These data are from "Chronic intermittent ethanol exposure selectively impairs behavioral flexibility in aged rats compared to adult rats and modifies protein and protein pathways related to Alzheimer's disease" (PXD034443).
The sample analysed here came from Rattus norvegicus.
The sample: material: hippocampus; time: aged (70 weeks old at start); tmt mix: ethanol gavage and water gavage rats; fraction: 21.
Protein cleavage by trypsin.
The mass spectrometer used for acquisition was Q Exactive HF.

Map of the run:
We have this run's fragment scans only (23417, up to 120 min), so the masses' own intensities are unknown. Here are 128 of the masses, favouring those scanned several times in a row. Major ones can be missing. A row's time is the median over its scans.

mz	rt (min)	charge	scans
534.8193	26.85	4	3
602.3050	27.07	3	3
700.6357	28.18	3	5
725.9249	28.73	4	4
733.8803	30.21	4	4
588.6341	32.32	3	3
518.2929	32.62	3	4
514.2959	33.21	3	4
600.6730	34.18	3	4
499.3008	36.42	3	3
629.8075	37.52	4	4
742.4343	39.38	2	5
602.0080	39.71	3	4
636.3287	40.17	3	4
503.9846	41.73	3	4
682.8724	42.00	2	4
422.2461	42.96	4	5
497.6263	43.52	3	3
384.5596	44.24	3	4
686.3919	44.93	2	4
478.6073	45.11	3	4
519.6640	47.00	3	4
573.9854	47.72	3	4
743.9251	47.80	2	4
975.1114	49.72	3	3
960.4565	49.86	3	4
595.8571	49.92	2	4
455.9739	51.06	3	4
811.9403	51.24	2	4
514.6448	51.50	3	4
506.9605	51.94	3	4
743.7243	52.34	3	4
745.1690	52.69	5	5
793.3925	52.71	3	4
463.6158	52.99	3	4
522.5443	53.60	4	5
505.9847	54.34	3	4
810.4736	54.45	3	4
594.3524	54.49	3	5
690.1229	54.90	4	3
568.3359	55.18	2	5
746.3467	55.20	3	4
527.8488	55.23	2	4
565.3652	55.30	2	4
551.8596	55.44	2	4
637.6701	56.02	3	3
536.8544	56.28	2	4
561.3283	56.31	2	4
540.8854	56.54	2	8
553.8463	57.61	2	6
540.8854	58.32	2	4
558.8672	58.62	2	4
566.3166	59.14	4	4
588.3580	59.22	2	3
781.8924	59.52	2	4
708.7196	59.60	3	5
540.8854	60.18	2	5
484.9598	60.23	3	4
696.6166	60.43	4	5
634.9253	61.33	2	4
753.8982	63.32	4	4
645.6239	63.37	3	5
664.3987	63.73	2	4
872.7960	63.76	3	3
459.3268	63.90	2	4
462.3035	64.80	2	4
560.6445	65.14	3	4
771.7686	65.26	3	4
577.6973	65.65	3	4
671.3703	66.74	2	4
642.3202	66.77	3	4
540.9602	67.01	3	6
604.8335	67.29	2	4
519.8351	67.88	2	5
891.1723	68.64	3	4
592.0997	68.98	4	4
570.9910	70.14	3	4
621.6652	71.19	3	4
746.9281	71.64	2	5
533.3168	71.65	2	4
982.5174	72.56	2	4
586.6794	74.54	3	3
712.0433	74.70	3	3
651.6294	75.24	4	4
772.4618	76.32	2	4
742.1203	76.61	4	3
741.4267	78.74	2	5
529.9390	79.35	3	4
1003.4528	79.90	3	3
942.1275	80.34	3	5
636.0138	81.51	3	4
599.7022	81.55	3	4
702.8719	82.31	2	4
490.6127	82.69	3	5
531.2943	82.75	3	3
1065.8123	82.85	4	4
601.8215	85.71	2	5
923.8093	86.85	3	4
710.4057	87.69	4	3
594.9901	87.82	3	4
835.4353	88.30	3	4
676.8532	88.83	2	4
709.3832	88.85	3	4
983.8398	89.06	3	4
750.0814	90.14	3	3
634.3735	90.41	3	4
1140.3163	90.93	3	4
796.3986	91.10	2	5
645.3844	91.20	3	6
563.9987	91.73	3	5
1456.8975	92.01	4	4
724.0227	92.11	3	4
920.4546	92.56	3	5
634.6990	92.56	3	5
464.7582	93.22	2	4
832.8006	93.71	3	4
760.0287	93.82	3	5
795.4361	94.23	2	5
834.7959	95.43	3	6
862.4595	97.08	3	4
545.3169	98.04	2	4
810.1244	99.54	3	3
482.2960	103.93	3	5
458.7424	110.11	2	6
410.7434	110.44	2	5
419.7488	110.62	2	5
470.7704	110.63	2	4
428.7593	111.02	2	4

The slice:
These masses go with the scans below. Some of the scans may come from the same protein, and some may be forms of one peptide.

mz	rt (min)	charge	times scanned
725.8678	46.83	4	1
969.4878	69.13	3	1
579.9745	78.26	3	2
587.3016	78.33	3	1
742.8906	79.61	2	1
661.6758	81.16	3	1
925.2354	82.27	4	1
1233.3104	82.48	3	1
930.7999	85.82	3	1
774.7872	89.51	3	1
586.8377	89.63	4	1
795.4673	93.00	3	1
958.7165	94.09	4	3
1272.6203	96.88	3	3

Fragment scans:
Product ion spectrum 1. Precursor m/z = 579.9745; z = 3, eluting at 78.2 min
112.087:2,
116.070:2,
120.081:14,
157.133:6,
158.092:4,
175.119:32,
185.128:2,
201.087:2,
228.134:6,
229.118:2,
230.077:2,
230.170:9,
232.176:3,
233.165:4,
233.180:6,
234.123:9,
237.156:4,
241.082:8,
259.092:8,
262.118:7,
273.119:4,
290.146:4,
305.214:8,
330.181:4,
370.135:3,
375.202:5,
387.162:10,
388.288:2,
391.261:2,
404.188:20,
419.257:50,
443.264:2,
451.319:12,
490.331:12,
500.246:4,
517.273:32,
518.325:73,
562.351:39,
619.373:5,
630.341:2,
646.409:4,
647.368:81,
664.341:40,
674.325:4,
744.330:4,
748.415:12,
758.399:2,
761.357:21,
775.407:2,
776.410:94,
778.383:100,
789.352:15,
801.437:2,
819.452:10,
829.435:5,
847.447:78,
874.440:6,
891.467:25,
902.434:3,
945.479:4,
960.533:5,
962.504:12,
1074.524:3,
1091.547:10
Likeliest peptide: (+304.21)-NVEEAINFINDR
Chance of being right: 0.99
Competing matches: none close
Annotation: 778.383 is y6, 776.410 is b4, 647.368 is b3, 847.447 is b5, 518.325 is b2, 419.257 is b1, 664.341 is y5, 175.119 is y1, 517.273 is y4, 891.467 is y7, 761.357 is y6-NH3, 404.188 is y3, 120.081 is immonium F, 962.504 is y8, 490.331 is a2, 748.415 is a4, 387.162 is y3-NH3, 819.452 is a5, 1091.547 is y9, 234.123 is int. NF-CO, 305.214 is tag ion, 241.082 is int. EE-H2O, 259.092 is int. EE, 262.118 is int. NF, 157.133 is int. AI-CO, 874.440 is y7-NH3, 228.134 is int. IN, 829.435 is b5-H2O, 619.373 is a3, 375.202 is int. INF, 960.533 is b6, 945.479 is y8-NH3, 290.146 is y2, 158.092 is y1-NH3, 273.119 is y2-NH3, 500.246 is y4-NH3, 1074.524 is y9-NH3, 630.341 is b3-NH3, 229.118 is int. VE, 230.077 is int. ND, 758.399 is b4-H2O, 112.087 is immonium R-NH3, 185.128 is int. AI, 201.087 is int. EA, 391.261 is a1

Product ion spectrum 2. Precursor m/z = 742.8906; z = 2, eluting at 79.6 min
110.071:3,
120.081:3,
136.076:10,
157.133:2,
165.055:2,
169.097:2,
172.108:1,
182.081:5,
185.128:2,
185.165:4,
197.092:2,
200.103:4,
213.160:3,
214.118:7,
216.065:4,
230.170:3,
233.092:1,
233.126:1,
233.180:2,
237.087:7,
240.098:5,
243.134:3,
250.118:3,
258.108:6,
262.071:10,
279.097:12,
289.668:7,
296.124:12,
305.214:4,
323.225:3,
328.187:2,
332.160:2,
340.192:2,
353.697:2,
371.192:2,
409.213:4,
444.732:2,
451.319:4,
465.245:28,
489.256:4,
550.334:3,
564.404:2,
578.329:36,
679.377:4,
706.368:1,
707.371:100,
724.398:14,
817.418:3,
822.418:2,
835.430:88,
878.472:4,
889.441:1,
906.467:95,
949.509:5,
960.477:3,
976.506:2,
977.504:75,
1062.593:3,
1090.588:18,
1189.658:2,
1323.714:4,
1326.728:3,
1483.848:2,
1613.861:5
Likeliest peptide: (+304.21)-C(+57.02)LEQAALVNY
Chance of being right: 0.99
Competing matches: none close
Annotation: 707.371 is b3, 906.467 is b5, 835.430 is b4, 977.504 is b6, 578.329 is b2, 465.245 is b1, 1090.588 is b7, 279.097 is y2-NH3, 296.124 is y2, 136.076 is immonium Y, 214.118 is int. VN, 258.108 is int. EQ, 240.098 is int. EQ-H2O, 949.509 is a6, 182.081 is y1, 878.472 is a5, 679.377 is a3, 200.103 is int. QA, 185.165 is int. LV-CO, 305.214 is tag ion, 243.134 is int. LE, 960.477 is b6-NH3, 1062.593 is a7, 213.160 is int. LV, 550.334 is a2, 817.418 is b4-H2O, 157.133 is int. AL-CO, 185.128 is int. AL, 1189.658 is b8, 371.192 is int. LEQ, 172.108 is int. QA-CO, 889.441 is b5-NH3

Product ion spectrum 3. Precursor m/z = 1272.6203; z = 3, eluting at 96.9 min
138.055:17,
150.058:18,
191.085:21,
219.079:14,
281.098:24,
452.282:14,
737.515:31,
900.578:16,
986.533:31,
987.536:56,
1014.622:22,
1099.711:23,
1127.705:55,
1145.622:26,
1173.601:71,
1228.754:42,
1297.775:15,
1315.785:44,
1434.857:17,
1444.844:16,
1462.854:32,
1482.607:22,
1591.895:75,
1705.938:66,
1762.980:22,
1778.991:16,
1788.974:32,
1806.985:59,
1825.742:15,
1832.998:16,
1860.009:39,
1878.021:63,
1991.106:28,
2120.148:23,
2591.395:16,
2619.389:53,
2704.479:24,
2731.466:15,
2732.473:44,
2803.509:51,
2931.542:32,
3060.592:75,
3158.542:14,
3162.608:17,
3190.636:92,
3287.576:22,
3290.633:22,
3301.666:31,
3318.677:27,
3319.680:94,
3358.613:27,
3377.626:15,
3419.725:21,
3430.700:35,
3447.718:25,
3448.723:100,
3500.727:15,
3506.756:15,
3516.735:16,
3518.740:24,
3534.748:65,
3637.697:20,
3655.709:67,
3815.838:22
Likeliest peptide: (+304.21)-K(+304.21)YGGITSFENTAIEVDREIAEEEEESMM
Chance of being right: 0.99
Competing matches: none close
Annotation: 3448.723 is b25, 3319.680 is b24, 3190.636 is b23, 1591.895 is b9, 1705.938 is b10, 1878.021 is b12, 1806.985 is b11, 987.536 is b13-NH3 2+, 1127.705 is b5, 2619.389 is b18, 2803.509 is b20, 2732.473 is b19, 1315.785 is b7, 1228.754 is b6, 1860.009 is b12-H2O, 3430.700 is b25-H2O, 1462.854 is b8, 1788.974 is b11-H2O, 3301.666 is b24-H2O, 737.515 is b1, 1991.106 is b13, 3518.740 is b26-NH3, 2704.479 is a19, 281.098 is y2, 1099.711 is a5, 2120.148 is b14, 1482.607 is y12, 1014.622 is b4, 3815.838 is precursor, 191.085 is int. SM-CO, 150.058 is y1, 1434.857 is a8, 900.578 is b2, 2591.395 is a18, 1444.844 is b8-H2O, 1778.991 is a11, 1825.742 is y15, 1297.775 is b7-H2O, 219.079 is int. SM

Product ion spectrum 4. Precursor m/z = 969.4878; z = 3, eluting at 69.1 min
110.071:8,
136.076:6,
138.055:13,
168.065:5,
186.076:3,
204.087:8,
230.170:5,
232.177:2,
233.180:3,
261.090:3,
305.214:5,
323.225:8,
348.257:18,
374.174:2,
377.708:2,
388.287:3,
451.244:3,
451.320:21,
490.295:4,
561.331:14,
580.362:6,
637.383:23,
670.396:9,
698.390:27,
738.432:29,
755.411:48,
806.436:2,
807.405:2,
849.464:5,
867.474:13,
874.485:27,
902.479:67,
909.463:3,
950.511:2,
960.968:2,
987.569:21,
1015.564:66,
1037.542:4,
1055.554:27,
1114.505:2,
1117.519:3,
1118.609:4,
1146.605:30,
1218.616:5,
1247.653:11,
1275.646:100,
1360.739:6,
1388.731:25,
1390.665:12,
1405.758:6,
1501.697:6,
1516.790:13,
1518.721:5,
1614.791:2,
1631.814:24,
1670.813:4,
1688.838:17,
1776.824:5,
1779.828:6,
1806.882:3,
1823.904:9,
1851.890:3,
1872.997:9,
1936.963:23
Likeliest peptide: (+304.21)-ANAHGFIMELQDGYSTETGEK(+304.21)
Chance of being right: 0.99
Competing matches: none close
Annotation: 1275.646 is b9, 902.479 is b6, 1015.564 is b7, 755.411 is b5, 1146.605 is b8, 738.432 is y4, 1055.554 is y7, 698.390 is b4, 874.485 is a6, 1388.731 is b10, 1631.814 is b12, 637.383 is y3, 451.320 is y1, 987.569 is a7, 348.257 is a1, 1688.838 is b13, 561.331 is b3, 867.474 is y5, 1516.790 is b11, 1390.665 is y10, 1247.653 is a9, 1823.904 is a14, 670.396 is a4, 110.071 is immonium H, 580.362 is y2, 1360.739 is a10, 1501.697 is y11-NH3, 136.076 is immonium Y, 1218.616 is y8, 305.214 is tag ion, 1518.721 is y11, 849.464 is y5-H2O, 1118.609 is a8, 1670.813 is b13-H2O, 1037.542 is y7-H2O, 490.295 is b2, 1851.890 is b14, 261.090 is int. ME, 1614.791 is b12-NH3, 374.174 is int. IME, 960.968 is b15-H2O 2+, 807.405 is b12-H2O 2+, 950.511 is y6-H2O

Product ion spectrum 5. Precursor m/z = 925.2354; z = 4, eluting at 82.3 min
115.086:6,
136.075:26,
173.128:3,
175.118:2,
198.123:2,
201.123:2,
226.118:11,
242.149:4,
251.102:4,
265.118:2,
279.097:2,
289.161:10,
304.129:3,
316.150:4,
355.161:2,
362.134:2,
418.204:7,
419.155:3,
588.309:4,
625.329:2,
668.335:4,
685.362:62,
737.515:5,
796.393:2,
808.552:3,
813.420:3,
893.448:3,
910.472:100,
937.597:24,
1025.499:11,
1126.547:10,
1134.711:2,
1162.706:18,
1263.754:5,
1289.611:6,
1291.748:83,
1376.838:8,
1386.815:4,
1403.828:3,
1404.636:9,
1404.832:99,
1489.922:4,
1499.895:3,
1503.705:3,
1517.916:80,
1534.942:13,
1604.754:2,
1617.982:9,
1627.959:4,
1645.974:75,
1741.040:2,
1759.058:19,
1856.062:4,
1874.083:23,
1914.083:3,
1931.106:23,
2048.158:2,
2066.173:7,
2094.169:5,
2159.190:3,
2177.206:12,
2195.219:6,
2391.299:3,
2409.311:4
Likeliest peptide: (+304.21)-K(+304.21)AEPQELLQLDGYTVDYTDPQPGLEGGR
Chance of being right: 0.99
Competing matches: none close
Annotation: 910.472 is y9, 1404.832 is b7, 1291.748 is b6, 1517.916 is b8, 1645.974 is b9, 685.362 is y7, 136.075 is immonium Y, 937.597 is b3, 1874.083 is b11, 1931.106 is b12, 1759.058 is b10, 1162.706 is b5, 2177.206 is b14-H2O, 226.118 is int. PQ, 1025.499 is y10, 289.161 is y3, 1126.547 is y11, 1404.636 is y13, 1617.982 is a9, 1376.838 is a7, 2066.173 is a13, 418.204 is y4, 1289.611 is y12, 2195.219 is b14, 1263.754 is a6, 2094.169 is b13, 737.515 is b1, 588.309 is y6, 251.102 is int. DY-CO, 1489.922 is a8, 316.150 is int. TVD, 1627.959 is b9-H2O, 1856.062 is b11-H2O, 2409.311 is b16, 1386.815 is b7-H2O, 668.335 is y7-NH3, 242.149 is int. LQ, 808.552 is b2, 1499.895 is b8-H2O, 1914.083 is b12-NH3, 173.128 is int. TV-CO, 893.448 is y9-NH3, 1503.705 is y14, 813.420 is y8, 2391.299 is b16-H2O, 265.118 is int. YT, 355.161 is int. EPQ, 198.123 is int. PQ-CO, 175.118 is y1, 279.097 is int. DY, 1134.711 is a5, 1604.754 is y15, 201.123 is int. TV, 1741.040 is b10-H2O, 796.393 is y8-NH3

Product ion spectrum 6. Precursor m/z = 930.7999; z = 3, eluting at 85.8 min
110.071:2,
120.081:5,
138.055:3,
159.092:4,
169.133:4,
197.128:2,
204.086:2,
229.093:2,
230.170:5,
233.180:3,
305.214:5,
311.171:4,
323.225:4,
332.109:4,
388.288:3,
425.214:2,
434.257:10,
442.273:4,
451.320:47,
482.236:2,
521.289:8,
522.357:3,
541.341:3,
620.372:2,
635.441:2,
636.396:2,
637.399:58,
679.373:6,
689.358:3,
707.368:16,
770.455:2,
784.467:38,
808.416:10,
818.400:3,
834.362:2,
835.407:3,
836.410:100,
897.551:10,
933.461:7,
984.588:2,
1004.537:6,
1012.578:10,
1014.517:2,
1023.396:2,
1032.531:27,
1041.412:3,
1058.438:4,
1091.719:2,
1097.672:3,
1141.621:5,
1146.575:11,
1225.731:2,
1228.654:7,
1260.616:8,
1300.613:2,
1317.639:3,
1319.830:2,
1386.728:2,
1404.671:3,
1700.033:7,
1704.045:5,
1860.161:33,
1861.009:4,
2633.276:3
Likeliest peptide: (+304.21)-ESWEPVNNGSGTSEDLFWK(+304.21)
Chance of being right: 0.99
Competing matches: none close
Annotation: 836.410 is b4, 637.399 is y2, 451.320 is y1, 784.467 is y3, 1032.531 is b6, 707.368 is b3, 1146.575 is b7, 434.257 is b1, 897.551 is y4, 808.416 is a4, 1012.578 is y5, 521.289 is b2, 1260.616 is b8, 933.461 is b5, 1228.654 is y7, 1004.537 is a6, 679.373 is a3, 120.081 is immonium F, 305.214 is tag ion, 1141.621 is y6, 332.109 is int. SED, 311.171 is int. PVN, 169.133 is int. PV-CO, 159.092 is immonium W, 1317.639 is b9, 689.358 is b3-H2O, 1404.671 is b10, 818.400 is b4-H2O, 197.128 is int. PV, 1386.728 is y9, 1014.517 is b6-H2O, 482.236 is int. PVNNG, 425.214 is int. PVNN, 620.372 is y2-NH3, 1300.613 is b9-NH3, 229.093 is int. NN

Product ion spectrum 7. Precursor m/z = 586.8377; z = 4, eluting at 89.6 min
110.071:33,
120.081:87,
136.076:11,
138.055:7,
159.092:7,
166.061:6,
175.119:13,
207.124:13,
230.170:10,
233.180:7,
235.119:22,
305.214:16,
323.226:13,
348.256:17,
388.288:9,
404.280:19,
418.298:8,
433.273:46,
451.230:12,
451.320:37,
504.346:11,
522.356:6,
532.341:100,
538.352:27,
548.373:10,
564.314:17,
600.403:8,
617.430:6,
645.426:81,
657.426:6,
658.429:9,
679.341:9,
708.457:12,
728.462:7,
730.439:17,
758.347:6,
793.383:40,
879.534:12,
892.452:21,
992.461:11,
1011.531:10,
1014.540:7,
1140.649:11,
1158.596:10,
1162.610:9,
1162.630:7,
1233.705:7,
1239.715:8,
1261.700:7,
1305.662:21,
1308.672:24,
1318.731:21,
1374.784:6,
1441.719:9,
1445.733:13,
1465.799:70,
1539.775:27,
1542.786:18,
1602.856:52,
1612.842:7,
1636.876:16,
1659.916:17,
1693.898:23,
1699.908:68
Likeliest peptide: (+304.21)-GAVLPHFNVLFDGLSK(+304.21), carrying a sodium ion in place of a proton (+21.982 Da) at an undetermined site
Chance of being right: 0.90
Competing matches: none close
Annotation: 532.341 is b3, 120.081 is immonium F, 645.426 is b4, 1465.799 is y10, 1699.908 is y12, 1602.856 is y11, 433.273 is b2, 451.320 is y1, 110.071 is immonium H, 538.352 is y2, 1693.898 is b13, 235.119 is int. PH, 1318.731 is y9, 1636.876 is b12, 305.214 is tag ion, 207.124 is int. PH-CO, 708.457 is y4, 879.534 is b6, 504.346 is a3, 1140.649 is b8, 1239.715 is b9, 617.430 is a4

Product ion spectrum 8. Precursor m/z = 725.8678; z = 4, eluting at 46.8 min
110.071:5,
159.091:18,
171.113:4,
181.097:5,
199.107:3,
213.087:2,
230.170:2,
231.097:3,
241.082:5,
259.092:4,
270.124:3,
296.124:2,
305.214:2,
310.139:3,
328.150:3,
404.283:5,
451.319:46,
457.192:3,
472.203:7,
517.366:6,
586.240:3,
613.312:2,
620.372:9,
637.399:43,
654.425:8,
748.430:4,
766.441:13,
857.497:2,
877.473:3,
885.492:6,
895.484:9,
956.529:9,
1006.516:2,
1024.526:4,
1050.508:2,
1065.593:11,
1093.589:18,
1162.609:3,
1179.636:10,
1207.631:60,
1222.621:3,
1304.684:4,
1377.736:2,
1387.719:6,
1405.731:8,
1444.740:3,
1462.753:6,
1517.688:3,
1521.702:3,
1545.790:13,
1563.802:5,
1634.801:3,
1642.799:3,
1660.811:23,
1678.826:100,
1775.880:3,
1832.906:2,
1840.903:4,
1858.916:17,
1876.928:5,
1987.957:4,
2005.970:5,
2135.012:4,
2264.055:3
Likeliest peptide: (+304.21)-VLHAC(+57.02)AHNPTGTDPTEEEWK(+304.21)
Chance of being right: 0.99
Competing matches: none close
Annotation: 1678.826 is b13, 1207.631 is b8, 451.319 is y1, 637.399 is y2, 1660.811 is b13-H2O, 1093.589 is b7, 159.091 is immonium W, 1858.916 is b15-H2O, 1545.790 is b12-H2O, 766.441 is y3, 1065.593 is a7, 1179.636 is a8, 956.529 is b6, 620.372 is y2-NH3, 895.484 is y4, 1405.731 is b10, 654.425 is b3, 472.203 is int. PTGTD, 1387.719 is b10-H2O, 885.492 is b5, 517.366 is b2, 1462.753 is b11, 1563.802 is b12, 2005.970 is b16, 110.071 is immonium H, 181.097 is int. PT-H2O, 1876.928 is b15, 241.082 is int. EE-H2O, 404.283 is b1, 259.092 is int. EE, 748.430 is y3-H2O, 1987.957 is b16-H2O, 171.113 is int. PT-CO, 1304.684 is b9, 2135.012 is b17, 1024.526 is y5, 199.107 is int. PT, 457.192 is int. PTEE, 2264.055 is b18, 1775.880 is b14, 1444.740 is b11-H2O, 231.097 is int. TE, 310.139 is int. PTE-H2O, 877.473 is y4-H2O, 328.150 is int. PTE, 1222.621 is y7, 305.214 is tag ion, 1377.736 is a10, 213.087 is int. DP, 1006.516 is y5-H2O, 857.497 is a5

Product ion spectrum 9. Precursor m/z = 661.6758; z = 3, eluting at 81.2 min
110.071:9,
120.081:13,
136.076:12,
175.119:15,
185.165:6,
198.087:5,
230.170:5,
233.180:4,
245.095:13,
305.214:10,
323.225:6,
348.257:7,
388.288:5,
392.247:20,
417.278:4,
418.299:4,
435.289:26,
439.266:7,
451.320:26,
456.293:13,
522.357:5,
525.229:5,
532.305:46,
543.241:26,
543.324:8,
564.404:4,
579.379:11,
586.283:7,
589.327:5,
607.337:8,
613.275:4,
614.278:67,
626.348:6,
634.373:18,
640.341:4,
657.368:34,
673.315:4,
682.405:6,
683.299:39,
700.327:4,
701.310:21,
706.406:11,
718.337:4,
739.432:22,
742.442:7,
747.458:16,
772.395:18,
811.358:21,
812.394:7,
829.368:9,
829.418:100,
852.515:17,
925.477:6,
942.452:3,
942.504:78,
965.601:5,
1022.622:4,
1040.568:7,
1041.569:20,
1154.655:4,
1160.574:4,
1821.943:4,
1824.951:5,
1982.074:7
Likeliest peptide: (+304.21)-SC(+47.98)ASQLVLGDNSPALR
Chance of being right: 0.90
Competing matches: none close
Annotation: 829.418 is y8, 942.504 is y9, 614.278 is b3, 683.299 is b4-H2O, 657.368 is y6, 543.241 is b2, 701.310 is b4, 811.358 is b5-H2O, 1041.569 is y10, 392.247 is b1, 772.395 is y7, 175.119 is y1, 456.293 is y4, 305.214 is tag ion, 829.368 is b5, 543.324 is y5, 439.266 is y4-NH3, 586.283 is a3, 812.394 is y8-NH3, 925.477 is y9-NH3, 525.229 is b2-H2O, 1154.655 is y11, 673.315 is a4, 640.341 is y6-NH3, 942.452 is b6

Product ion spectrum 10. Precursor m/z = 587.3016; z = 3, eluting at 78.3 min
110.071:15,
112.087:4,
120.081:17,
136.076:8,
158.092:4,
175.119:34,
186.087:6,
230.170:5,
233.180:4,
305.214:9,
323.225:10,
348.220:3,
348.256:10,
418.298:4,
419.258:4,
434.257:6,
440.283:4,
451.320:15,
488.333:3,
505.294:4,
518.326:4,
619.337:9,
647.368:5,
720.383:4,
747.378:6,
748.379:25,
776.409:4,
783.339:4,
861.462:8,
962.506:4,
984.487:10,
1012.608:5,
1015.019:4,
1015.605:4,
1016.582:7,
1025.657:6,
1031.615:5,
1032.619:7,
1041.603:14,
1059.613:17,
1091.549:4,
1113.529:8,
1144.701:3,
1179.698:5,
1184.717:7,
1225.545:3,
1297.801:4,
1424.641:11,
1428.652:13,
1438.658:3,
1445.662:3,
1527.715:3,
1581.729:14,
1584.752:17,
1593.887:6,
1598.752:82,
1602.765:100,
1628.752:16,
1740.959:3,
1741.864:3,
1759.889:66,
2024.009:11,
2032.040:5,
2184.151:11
Likeliest peptide: (+304.21)-NVEEAINFINDR, carrying a sodium ion in place of a proton (+21.982 Da) at an undetermined site
Chance of being right: 0.40
Competing matches: none close
Annotation: 1759.889 is precursor, 175.119 is y1, 120.081 is immonium F, 984.487 is y8, 305.214 is tag ion, 1113.529 is y9, 647.368 is b3, 158.092 is y1-NH3, 776.409 is b4, 783.339 is y6-NH3, 419.258 is b1, 518.326 is b2, 112.087 is immonium R-NH3, 1225.545 is y10-NH3

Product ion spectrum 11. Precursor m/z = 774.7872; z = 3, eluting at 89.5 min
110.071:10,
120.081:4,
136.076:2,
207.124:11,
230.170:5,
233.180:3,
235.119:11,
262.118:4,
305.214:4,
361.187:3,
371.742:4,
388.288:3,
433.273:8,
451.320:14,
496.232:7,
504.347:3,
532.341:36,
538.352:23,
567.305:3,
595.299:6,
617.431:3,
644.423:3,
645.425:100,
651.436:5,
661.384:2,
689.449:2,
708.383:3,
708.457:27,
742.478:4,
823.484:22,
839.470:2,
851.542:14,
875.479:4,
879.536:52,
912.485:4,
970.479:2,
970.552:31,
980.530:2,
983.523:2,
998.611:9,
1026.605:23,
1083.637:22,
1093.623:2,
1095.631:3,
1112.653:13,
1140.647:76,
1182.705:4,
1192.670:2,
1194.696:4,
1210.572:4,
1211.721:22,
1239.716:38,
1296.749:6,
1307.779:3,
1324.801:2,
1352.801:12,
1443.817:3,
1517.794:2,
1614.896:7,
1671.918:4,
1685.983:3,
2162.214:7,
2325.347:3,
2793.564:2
Compared with scan 7, this peptide measures about 21.98 Da lighter. The peaks in common include scan 7's b3, b4, b6, b8, b9, y1, y2 and y4. Shifted by that mass: scan 7's b12 to 1614.896, b13 to 1671.918, y9 to 1296.749, y10 to 1443.817.
Likeliest peptide: (+304.21)-GAVLPHFNVLFDGLSK(+304.21)
Chance of being right: 0.99
Competing matches: none close
Annotation: 645.425 is b4, 1140.647 is b8, 879.536 is b6, 1239.716 is b9, 532.341 is b3, 970.552 is y6, 708.457 is y4, 538.352 is y2, 1026.605 is b7, 1083.637 is y7, 823.484 is y5, 1211.721 is a9, 851.542 is a6, 451.320 is y1, 1112.653 is a8, 1352.801 is b10, 235.119 is int. PH, 207.124 is int. PH-CO, 110.071 is immonium H, 998.611 is a7, 433.273 is b2, 496.232 is int. PHFN, 1614.896 is b12, 1296.749 is y9, 595.299 is int. PHFNV, 651.436 is y3, 305.214 is tag ion, 1182.705 is y8, 120.081 is immonium F, 262.118 is int. FN, 742.478 is b5, 1671.918 is b13, 617.431 is a4, 708.383 is int. PHFNVL, 1443.817 is y10, 504.347 is a3, 361.187 is int. FNV, 1324.801 is a10, 839.470 is y12 2+

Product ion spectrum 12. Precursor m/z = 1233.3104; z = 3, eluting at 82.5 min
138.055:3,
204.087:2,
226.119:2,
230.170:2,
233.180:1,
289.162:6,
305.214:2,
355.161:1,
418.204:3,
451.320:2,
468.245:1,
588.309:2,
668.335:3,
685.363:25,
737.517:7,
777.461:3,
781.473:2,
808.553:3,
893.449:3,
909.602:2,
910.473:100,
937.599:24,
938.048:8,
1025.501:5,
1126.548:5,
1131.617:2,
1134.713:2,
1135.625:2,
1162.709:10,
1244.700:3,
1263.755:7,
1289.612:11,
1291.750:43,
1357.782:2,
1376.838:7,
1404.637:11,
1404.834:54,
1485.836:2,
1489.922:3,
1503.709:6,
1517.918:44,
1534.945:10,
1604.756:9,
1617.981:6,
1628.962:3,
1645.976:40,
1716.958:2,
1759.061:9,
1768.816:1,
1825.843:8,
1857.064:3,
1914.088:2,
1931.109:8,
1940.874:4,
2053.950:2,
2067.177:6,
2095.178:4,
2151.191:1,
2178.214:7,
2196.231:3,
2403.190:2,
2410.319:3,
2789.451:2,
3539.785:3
Same neutral mass as scan 5, at another charge and at about the same time. The peaks in common include scan 5's y7, y9, y10, y11, y12, y13, y14 and y15.
Likeliest peptide: (+304.21)-K(+304.21)AEPQELLQLDGYTVDYTDPQPGLEGGR
Chance of being right: 0.99
Competing matches: none close
Annotation: 910.473 is y9, 1404.834 is b7, 1517.918 is b8, 1291.750 is b6, 1645.976 is b9, 685.363 is y7, 937.599 is b3, 1289.612 is y12, 1404.637 is y13, 1162.709 is b5, 1759.061 is b10, 1604.756 is y15, 1931.109 is b12, 1376.838 is a7, 1263.755 is a6, 737.517 is b1, 1503.709 is y14, 1617.981 is a9, 289.162 is y3, 1025.501 is y10, 1126.548 is y11, 893.449 is y9-NH3, 808.553 is b2, 1489.922 is a8, 1857.064 is b11-NH3, 668.335 is y7-NH3, 418.204 is y4, 1628.962 is b9-NH3, 1134.713 is a5, 305.214 is tag ion, 226.119 is int. PQ, 1914.088 is b12-NH3, 909.602 is a3, 588.309 is y6, 468.245 is int. PQEL, 355.161 is int. EPQ

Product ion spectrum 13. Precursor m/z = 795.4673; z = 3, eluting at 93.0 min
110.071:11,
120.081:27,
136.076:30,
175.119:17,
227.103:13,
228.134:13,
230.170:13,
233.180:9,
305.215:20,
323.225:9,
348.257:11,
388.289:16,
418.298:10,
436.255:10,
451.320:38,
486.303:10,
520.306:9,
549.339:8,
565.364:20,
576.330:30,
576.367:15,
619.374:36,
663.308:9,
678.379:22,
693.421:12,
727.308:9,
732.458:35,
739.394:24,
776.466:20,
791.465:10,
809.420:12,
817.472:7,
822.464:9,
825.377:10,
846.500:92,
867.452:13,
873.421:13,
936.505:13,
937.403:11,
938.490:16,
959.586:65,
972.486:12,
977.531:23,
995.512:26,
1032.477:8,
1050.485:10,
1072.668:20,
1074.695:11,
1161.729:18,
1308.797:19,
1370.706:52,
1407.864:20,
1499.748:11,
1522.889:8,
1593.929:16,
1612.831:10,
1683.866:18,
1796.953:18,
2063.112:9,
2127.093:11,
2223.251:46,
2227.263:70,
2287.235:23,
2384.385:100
Likeliest peptide: (+304.21)-MIELADVFSGVK(+304.21)PLTR
Chance of being right: 0.99
Competing matches: none close
Annotation: 2384.385 is precursor, 120.081 is immonium F, 977.531 is b6, 678.379 is b3, 1407.864 is y10, 305.215 is tag ion, 1308.797 is y9, 1161.729 is y8, 175.119 is y1, 1593.929 is y12, 1074.695 is y7, 436.255 is b1, 791.465 is b4, 486.303 is y4, 1522.889 is y11, 549.339 is b2
Probably mixed in: (+304.21)-QSVLNIIMNMNEQNK(+304.21), 3+, precursor 795.44. Ions: 451.320 is y1, 520.306 is b2, 565.364 is y2, 619.374 is b3, 693.421 is y3, 732.458 is b4, 822.464 is y4, 846.500 is b5, 936.505 is y5, 959.586 is b6, 1072.668 is b7

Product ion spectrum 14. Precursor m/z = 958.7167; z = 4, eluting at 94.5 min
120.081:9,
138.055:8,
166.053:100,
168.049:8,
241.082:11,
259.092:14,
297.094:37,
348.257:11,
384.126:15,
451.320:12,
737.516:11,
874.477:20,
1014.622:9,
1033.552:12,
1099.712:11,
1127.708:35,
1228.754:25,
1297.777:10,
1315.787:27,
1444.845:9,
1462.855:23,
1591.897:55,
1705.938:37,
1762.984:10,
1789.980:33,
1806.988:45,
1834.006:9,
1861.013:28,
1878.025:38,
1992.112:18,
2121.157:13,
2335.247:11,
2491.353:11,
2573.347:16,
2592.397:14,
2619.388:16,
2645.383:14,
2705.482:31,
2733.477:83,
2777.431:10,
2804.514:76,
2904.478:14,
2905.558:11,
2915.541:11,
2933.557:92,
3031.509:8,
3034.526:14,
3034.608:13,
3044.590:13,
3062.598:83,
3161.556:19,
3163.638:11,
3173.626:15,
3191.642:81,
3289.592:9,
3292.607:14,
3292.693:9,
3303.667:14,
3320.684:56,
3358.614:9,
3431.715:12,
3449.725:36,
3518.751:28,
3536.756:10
Compared with scan 3, the neutral mass is about 16.00 Da heavier. The peaks in common include that scan's b6, b7, b8, b9, b10, b11, b12 and b18. Moved by the same mass: that scan's y1 to 166.053, y2 to 297.094.
Likeliest peptide: (+304.21)-K(+304.21)YGGITSFENTAIEVDREIAEEEEESMM(+15.99)
Chance of being right: 0.80
Competing matches: (+304.21)-K(+304.21)YGGITSFENTAIEVDREIAEEEEESM(+15.99)M (0.15)
Localization is not certain.
Annotation (first sequence): 166.053 is y1, 1591.897 is b9, 1806.988 is b11, 1878.025 is b12, 297.094 is y2, 1705.938 is b10, 1127.708 is b5, 3518.751 is b26-NH3, 1861.013 is b12-NH3, 1315.787 is b7, 1228.754 is b6, 1462.855 is b8, 2619.388 is b18, 3173.626 is b23-NH3, 384.126 is y3, 259.092 is int. EE, 3044.590 is b22-NH3, 3431.715 is b25-NH3, 737.516 is b1, 241.082 is int. EE-H2O, 1099.712 is a5, 2915.541 is b21-NH3, 1297.777 is b7-H2O, 1444.845 is b8-H2O, 120.081 is immonium F, 1014.622 is b4

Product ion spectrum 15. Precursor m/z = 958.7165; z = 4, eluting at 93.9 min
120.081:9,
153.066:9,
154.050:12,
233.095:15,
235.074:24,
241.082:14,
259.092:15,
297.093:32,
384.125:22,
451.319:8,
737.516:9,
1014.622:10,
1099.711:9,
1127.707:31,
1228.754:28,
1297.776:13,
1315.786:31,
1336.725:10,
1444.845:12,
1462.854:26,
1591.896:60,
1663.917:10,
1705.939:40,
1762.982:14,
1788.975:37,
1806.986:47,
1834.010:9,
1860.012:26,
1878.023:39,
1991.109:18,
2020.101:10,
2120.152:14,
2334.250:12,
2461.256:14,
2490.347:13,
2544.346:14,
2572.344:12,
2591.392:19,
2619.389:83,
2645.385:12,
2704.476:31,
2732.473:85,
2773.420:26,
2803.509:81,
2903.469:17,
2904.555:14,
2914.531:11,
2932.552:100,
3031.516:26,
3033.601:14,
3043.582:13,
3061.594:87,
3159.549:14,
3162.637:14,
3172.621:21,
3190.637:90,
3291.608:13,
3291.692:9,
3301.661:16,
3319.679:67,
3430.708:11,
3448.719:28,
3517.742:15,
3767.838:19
Against scan 3, this peptide measures about 16.00 Da heavier. The peaks in common include that scan's b13, b14, b18, b19, b20, b23, b24 and b25. Moved by the same mass: scan 3's y2 to 297.093.
Likeliest peptide: (+304.21)-K(+304.21)YGGITSFENTAIEVDREIAEEEEESM(+15.99)M
Chance of being right: 0.95
Competing matches: none close
Annotation: 2932.552 is b21, 3190.637 is b23, 3061.594 is b22, 2732.473 is b19, 2619.389 is b18, 2803.509 is b20, 3319.679 is b24, 1591.896 is b9, 1806.986 is b11, 1705.939 is b10, 1878.023 is b12, 1788.975 is b11-H2O, 297.093 is y2, 2704.476 is a19, 1127.707 is b5, 1315.786 is b7, 1228.754 is b6, 3448.719 is b25, 1860.012 is b12-H2O, 1462.854 is b8, 235.074 is int. SM(+15.99), 384.125 is y3, 3172.621 is b23-H2O, 2591.392 is a18, 1991.109 is b13, 3301.661 is b24-H2O, 3517.742 is b26-H2O, 233.095 is y2-CH4SO, 259.092 is int. EE, 3033.601 is a22, 3162.637 is a23, 2904.555 is a21, 241.082 is int. EE-H2O, 2120.152 is b14, 2490.347 is b17, 1297.776 is b7-H2O, 3043.582 is b22-H2O, 2334.250 is b16, 1444.845 is b8-H2O, 3430.708 is b25-H2O, 2914.531 is b21-H2O, 1014.622 is b4, 3291.692 is a24, 737.516 is b1, 1099.711 is a5, 120.081 is immonium F

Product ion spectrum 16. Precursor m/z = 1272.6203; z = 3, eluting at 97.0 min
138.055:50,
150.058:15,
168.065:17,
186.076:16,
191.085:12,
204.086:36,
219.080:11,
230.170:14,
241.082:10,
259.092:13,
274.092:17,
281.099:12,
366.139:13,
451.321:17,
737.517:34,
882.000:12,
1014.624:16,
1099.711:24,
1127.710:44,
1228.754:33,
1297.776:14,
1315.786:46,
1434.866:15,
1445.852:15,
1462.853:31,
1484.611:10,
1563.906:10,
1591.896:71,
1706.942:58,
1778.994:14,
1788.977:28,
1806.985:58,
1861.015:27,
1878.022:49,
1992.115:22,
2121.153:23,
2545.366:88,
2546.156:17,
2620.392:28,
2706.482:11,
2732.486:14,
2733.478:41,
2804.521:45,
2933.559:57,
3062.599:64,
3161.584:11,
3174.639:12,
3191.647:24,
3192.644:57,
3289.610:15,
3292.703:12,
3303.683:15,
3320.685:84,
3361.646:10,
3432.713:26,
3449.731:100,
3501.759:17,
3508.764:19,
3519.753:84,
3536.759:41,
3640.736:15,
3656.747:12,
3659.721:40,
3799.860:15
The same precursor as scan 3 and at about the same time. The peaks in common include that scan's b7, b8, b9, b11, b12, b19, y1 and y2.
Likeliest peptide: (+304.21)-K(+304.21)YGGITSFENTAIEVDREIAEEEEESMM
Chance of being right: 0.90
Competing matches: none close
Annotation: 1591.896 is b9, 1806.985 is b11, 1878.022 is b12, 1315.786 is b7, 1127.710 is b5, 2733.478 is b19 isotope, 737.517 is b1, 1228.754 is b6, 1462.853 is b8, 1788.977 is b11-H2O, 1099.711 is a5, 1014.624 is b4, 150.058 is y1, 1434.866 is a8, 2732.486 is b19, 1778.994 is a11, 1297.776 is b7-H2O, 281.099 is y2, 1563.906 is a9

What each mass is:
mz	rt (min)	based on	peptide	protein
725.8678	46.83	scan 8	(+304.21)-VLHAC(+57.02)AHNPTGTDPTEEEWK(+304.21)	Got1
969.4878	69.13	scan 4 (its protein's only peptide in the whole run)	(+304.21)-ANAHGFIMELQDGYSTETGEK(+304.21)	Abcb9 (rests on one peptide)
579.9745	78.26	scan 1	(+304.21)-NVEEAINFINDR	Aldh3a2
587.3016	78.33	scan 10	(+304.21)-NVEEAINFINDR, carrying a sodium ion in place of a proton (+21.982 Da) at an undetermined site (only a guess)	Aldh3a2, if the peptide is right
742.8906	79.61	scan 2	(+304.21)-C(+57.02)LEQAALVNY	Cadps
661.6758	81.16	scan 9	(+304.21)-SC(+47.98)ASQLVLGDNSPALR	Got1
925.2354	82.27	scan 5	(+304.21)-K(+304.21)AEPQELLQLDGYTVDYTDPQPGLEGGR	Cadps
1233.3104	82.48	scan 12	(+304.21)-K(+304.21)AEPQELLQLDGYTVDYTDPQPGLEGGR	Cadps
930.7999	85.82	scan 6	(+304.21)-ESWEPVNNGSGTSEDLFWK(+304.21)	Cadps
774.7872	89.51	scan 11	(+304.21)-GAVLPHFNVLFDGLSK(+304.21)	Vac14
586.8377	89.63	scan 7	(+304.21)-GAVLPHFNVLFDGLSK(+304.21), carrying a sodium ion in place of a proton (+21.982 Da) at an undetermined site	Vac14
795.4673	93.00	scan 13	(+304.21)-MIELADVFSGVK(+304.21)PLTR	WASH complex subunit 5 (A6HRM1)
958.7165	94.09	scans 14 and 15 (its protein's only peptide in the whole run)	(+304.21)-K(+304.21)YGGITSFENTAIEVDREIAEEEEESM(+15.99)M	Slc6a7 (rests on one peptide)
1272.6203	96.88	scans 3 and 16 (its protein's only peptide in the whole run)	(+304.21)-K(+304.21)YGGITSFENTAIEVDREIAEEEEESMM	Slc6a7 (rests on one peptide)

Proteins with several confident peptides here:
- Scans 2, 5, 6 and 12: 3 peptides of Calcium-dependent secretion activator 1 (Cadps, Q62717). These scans cover residues 561-588, 839-848 and 988-1006 of its 1289 residues.
- Scans 8 and 9: 2 peptides of Aspartate aminotransferase, cytoplasmic (Got1, P13221). These scans cover residues 82-97 and 188-207 of its 413 residues.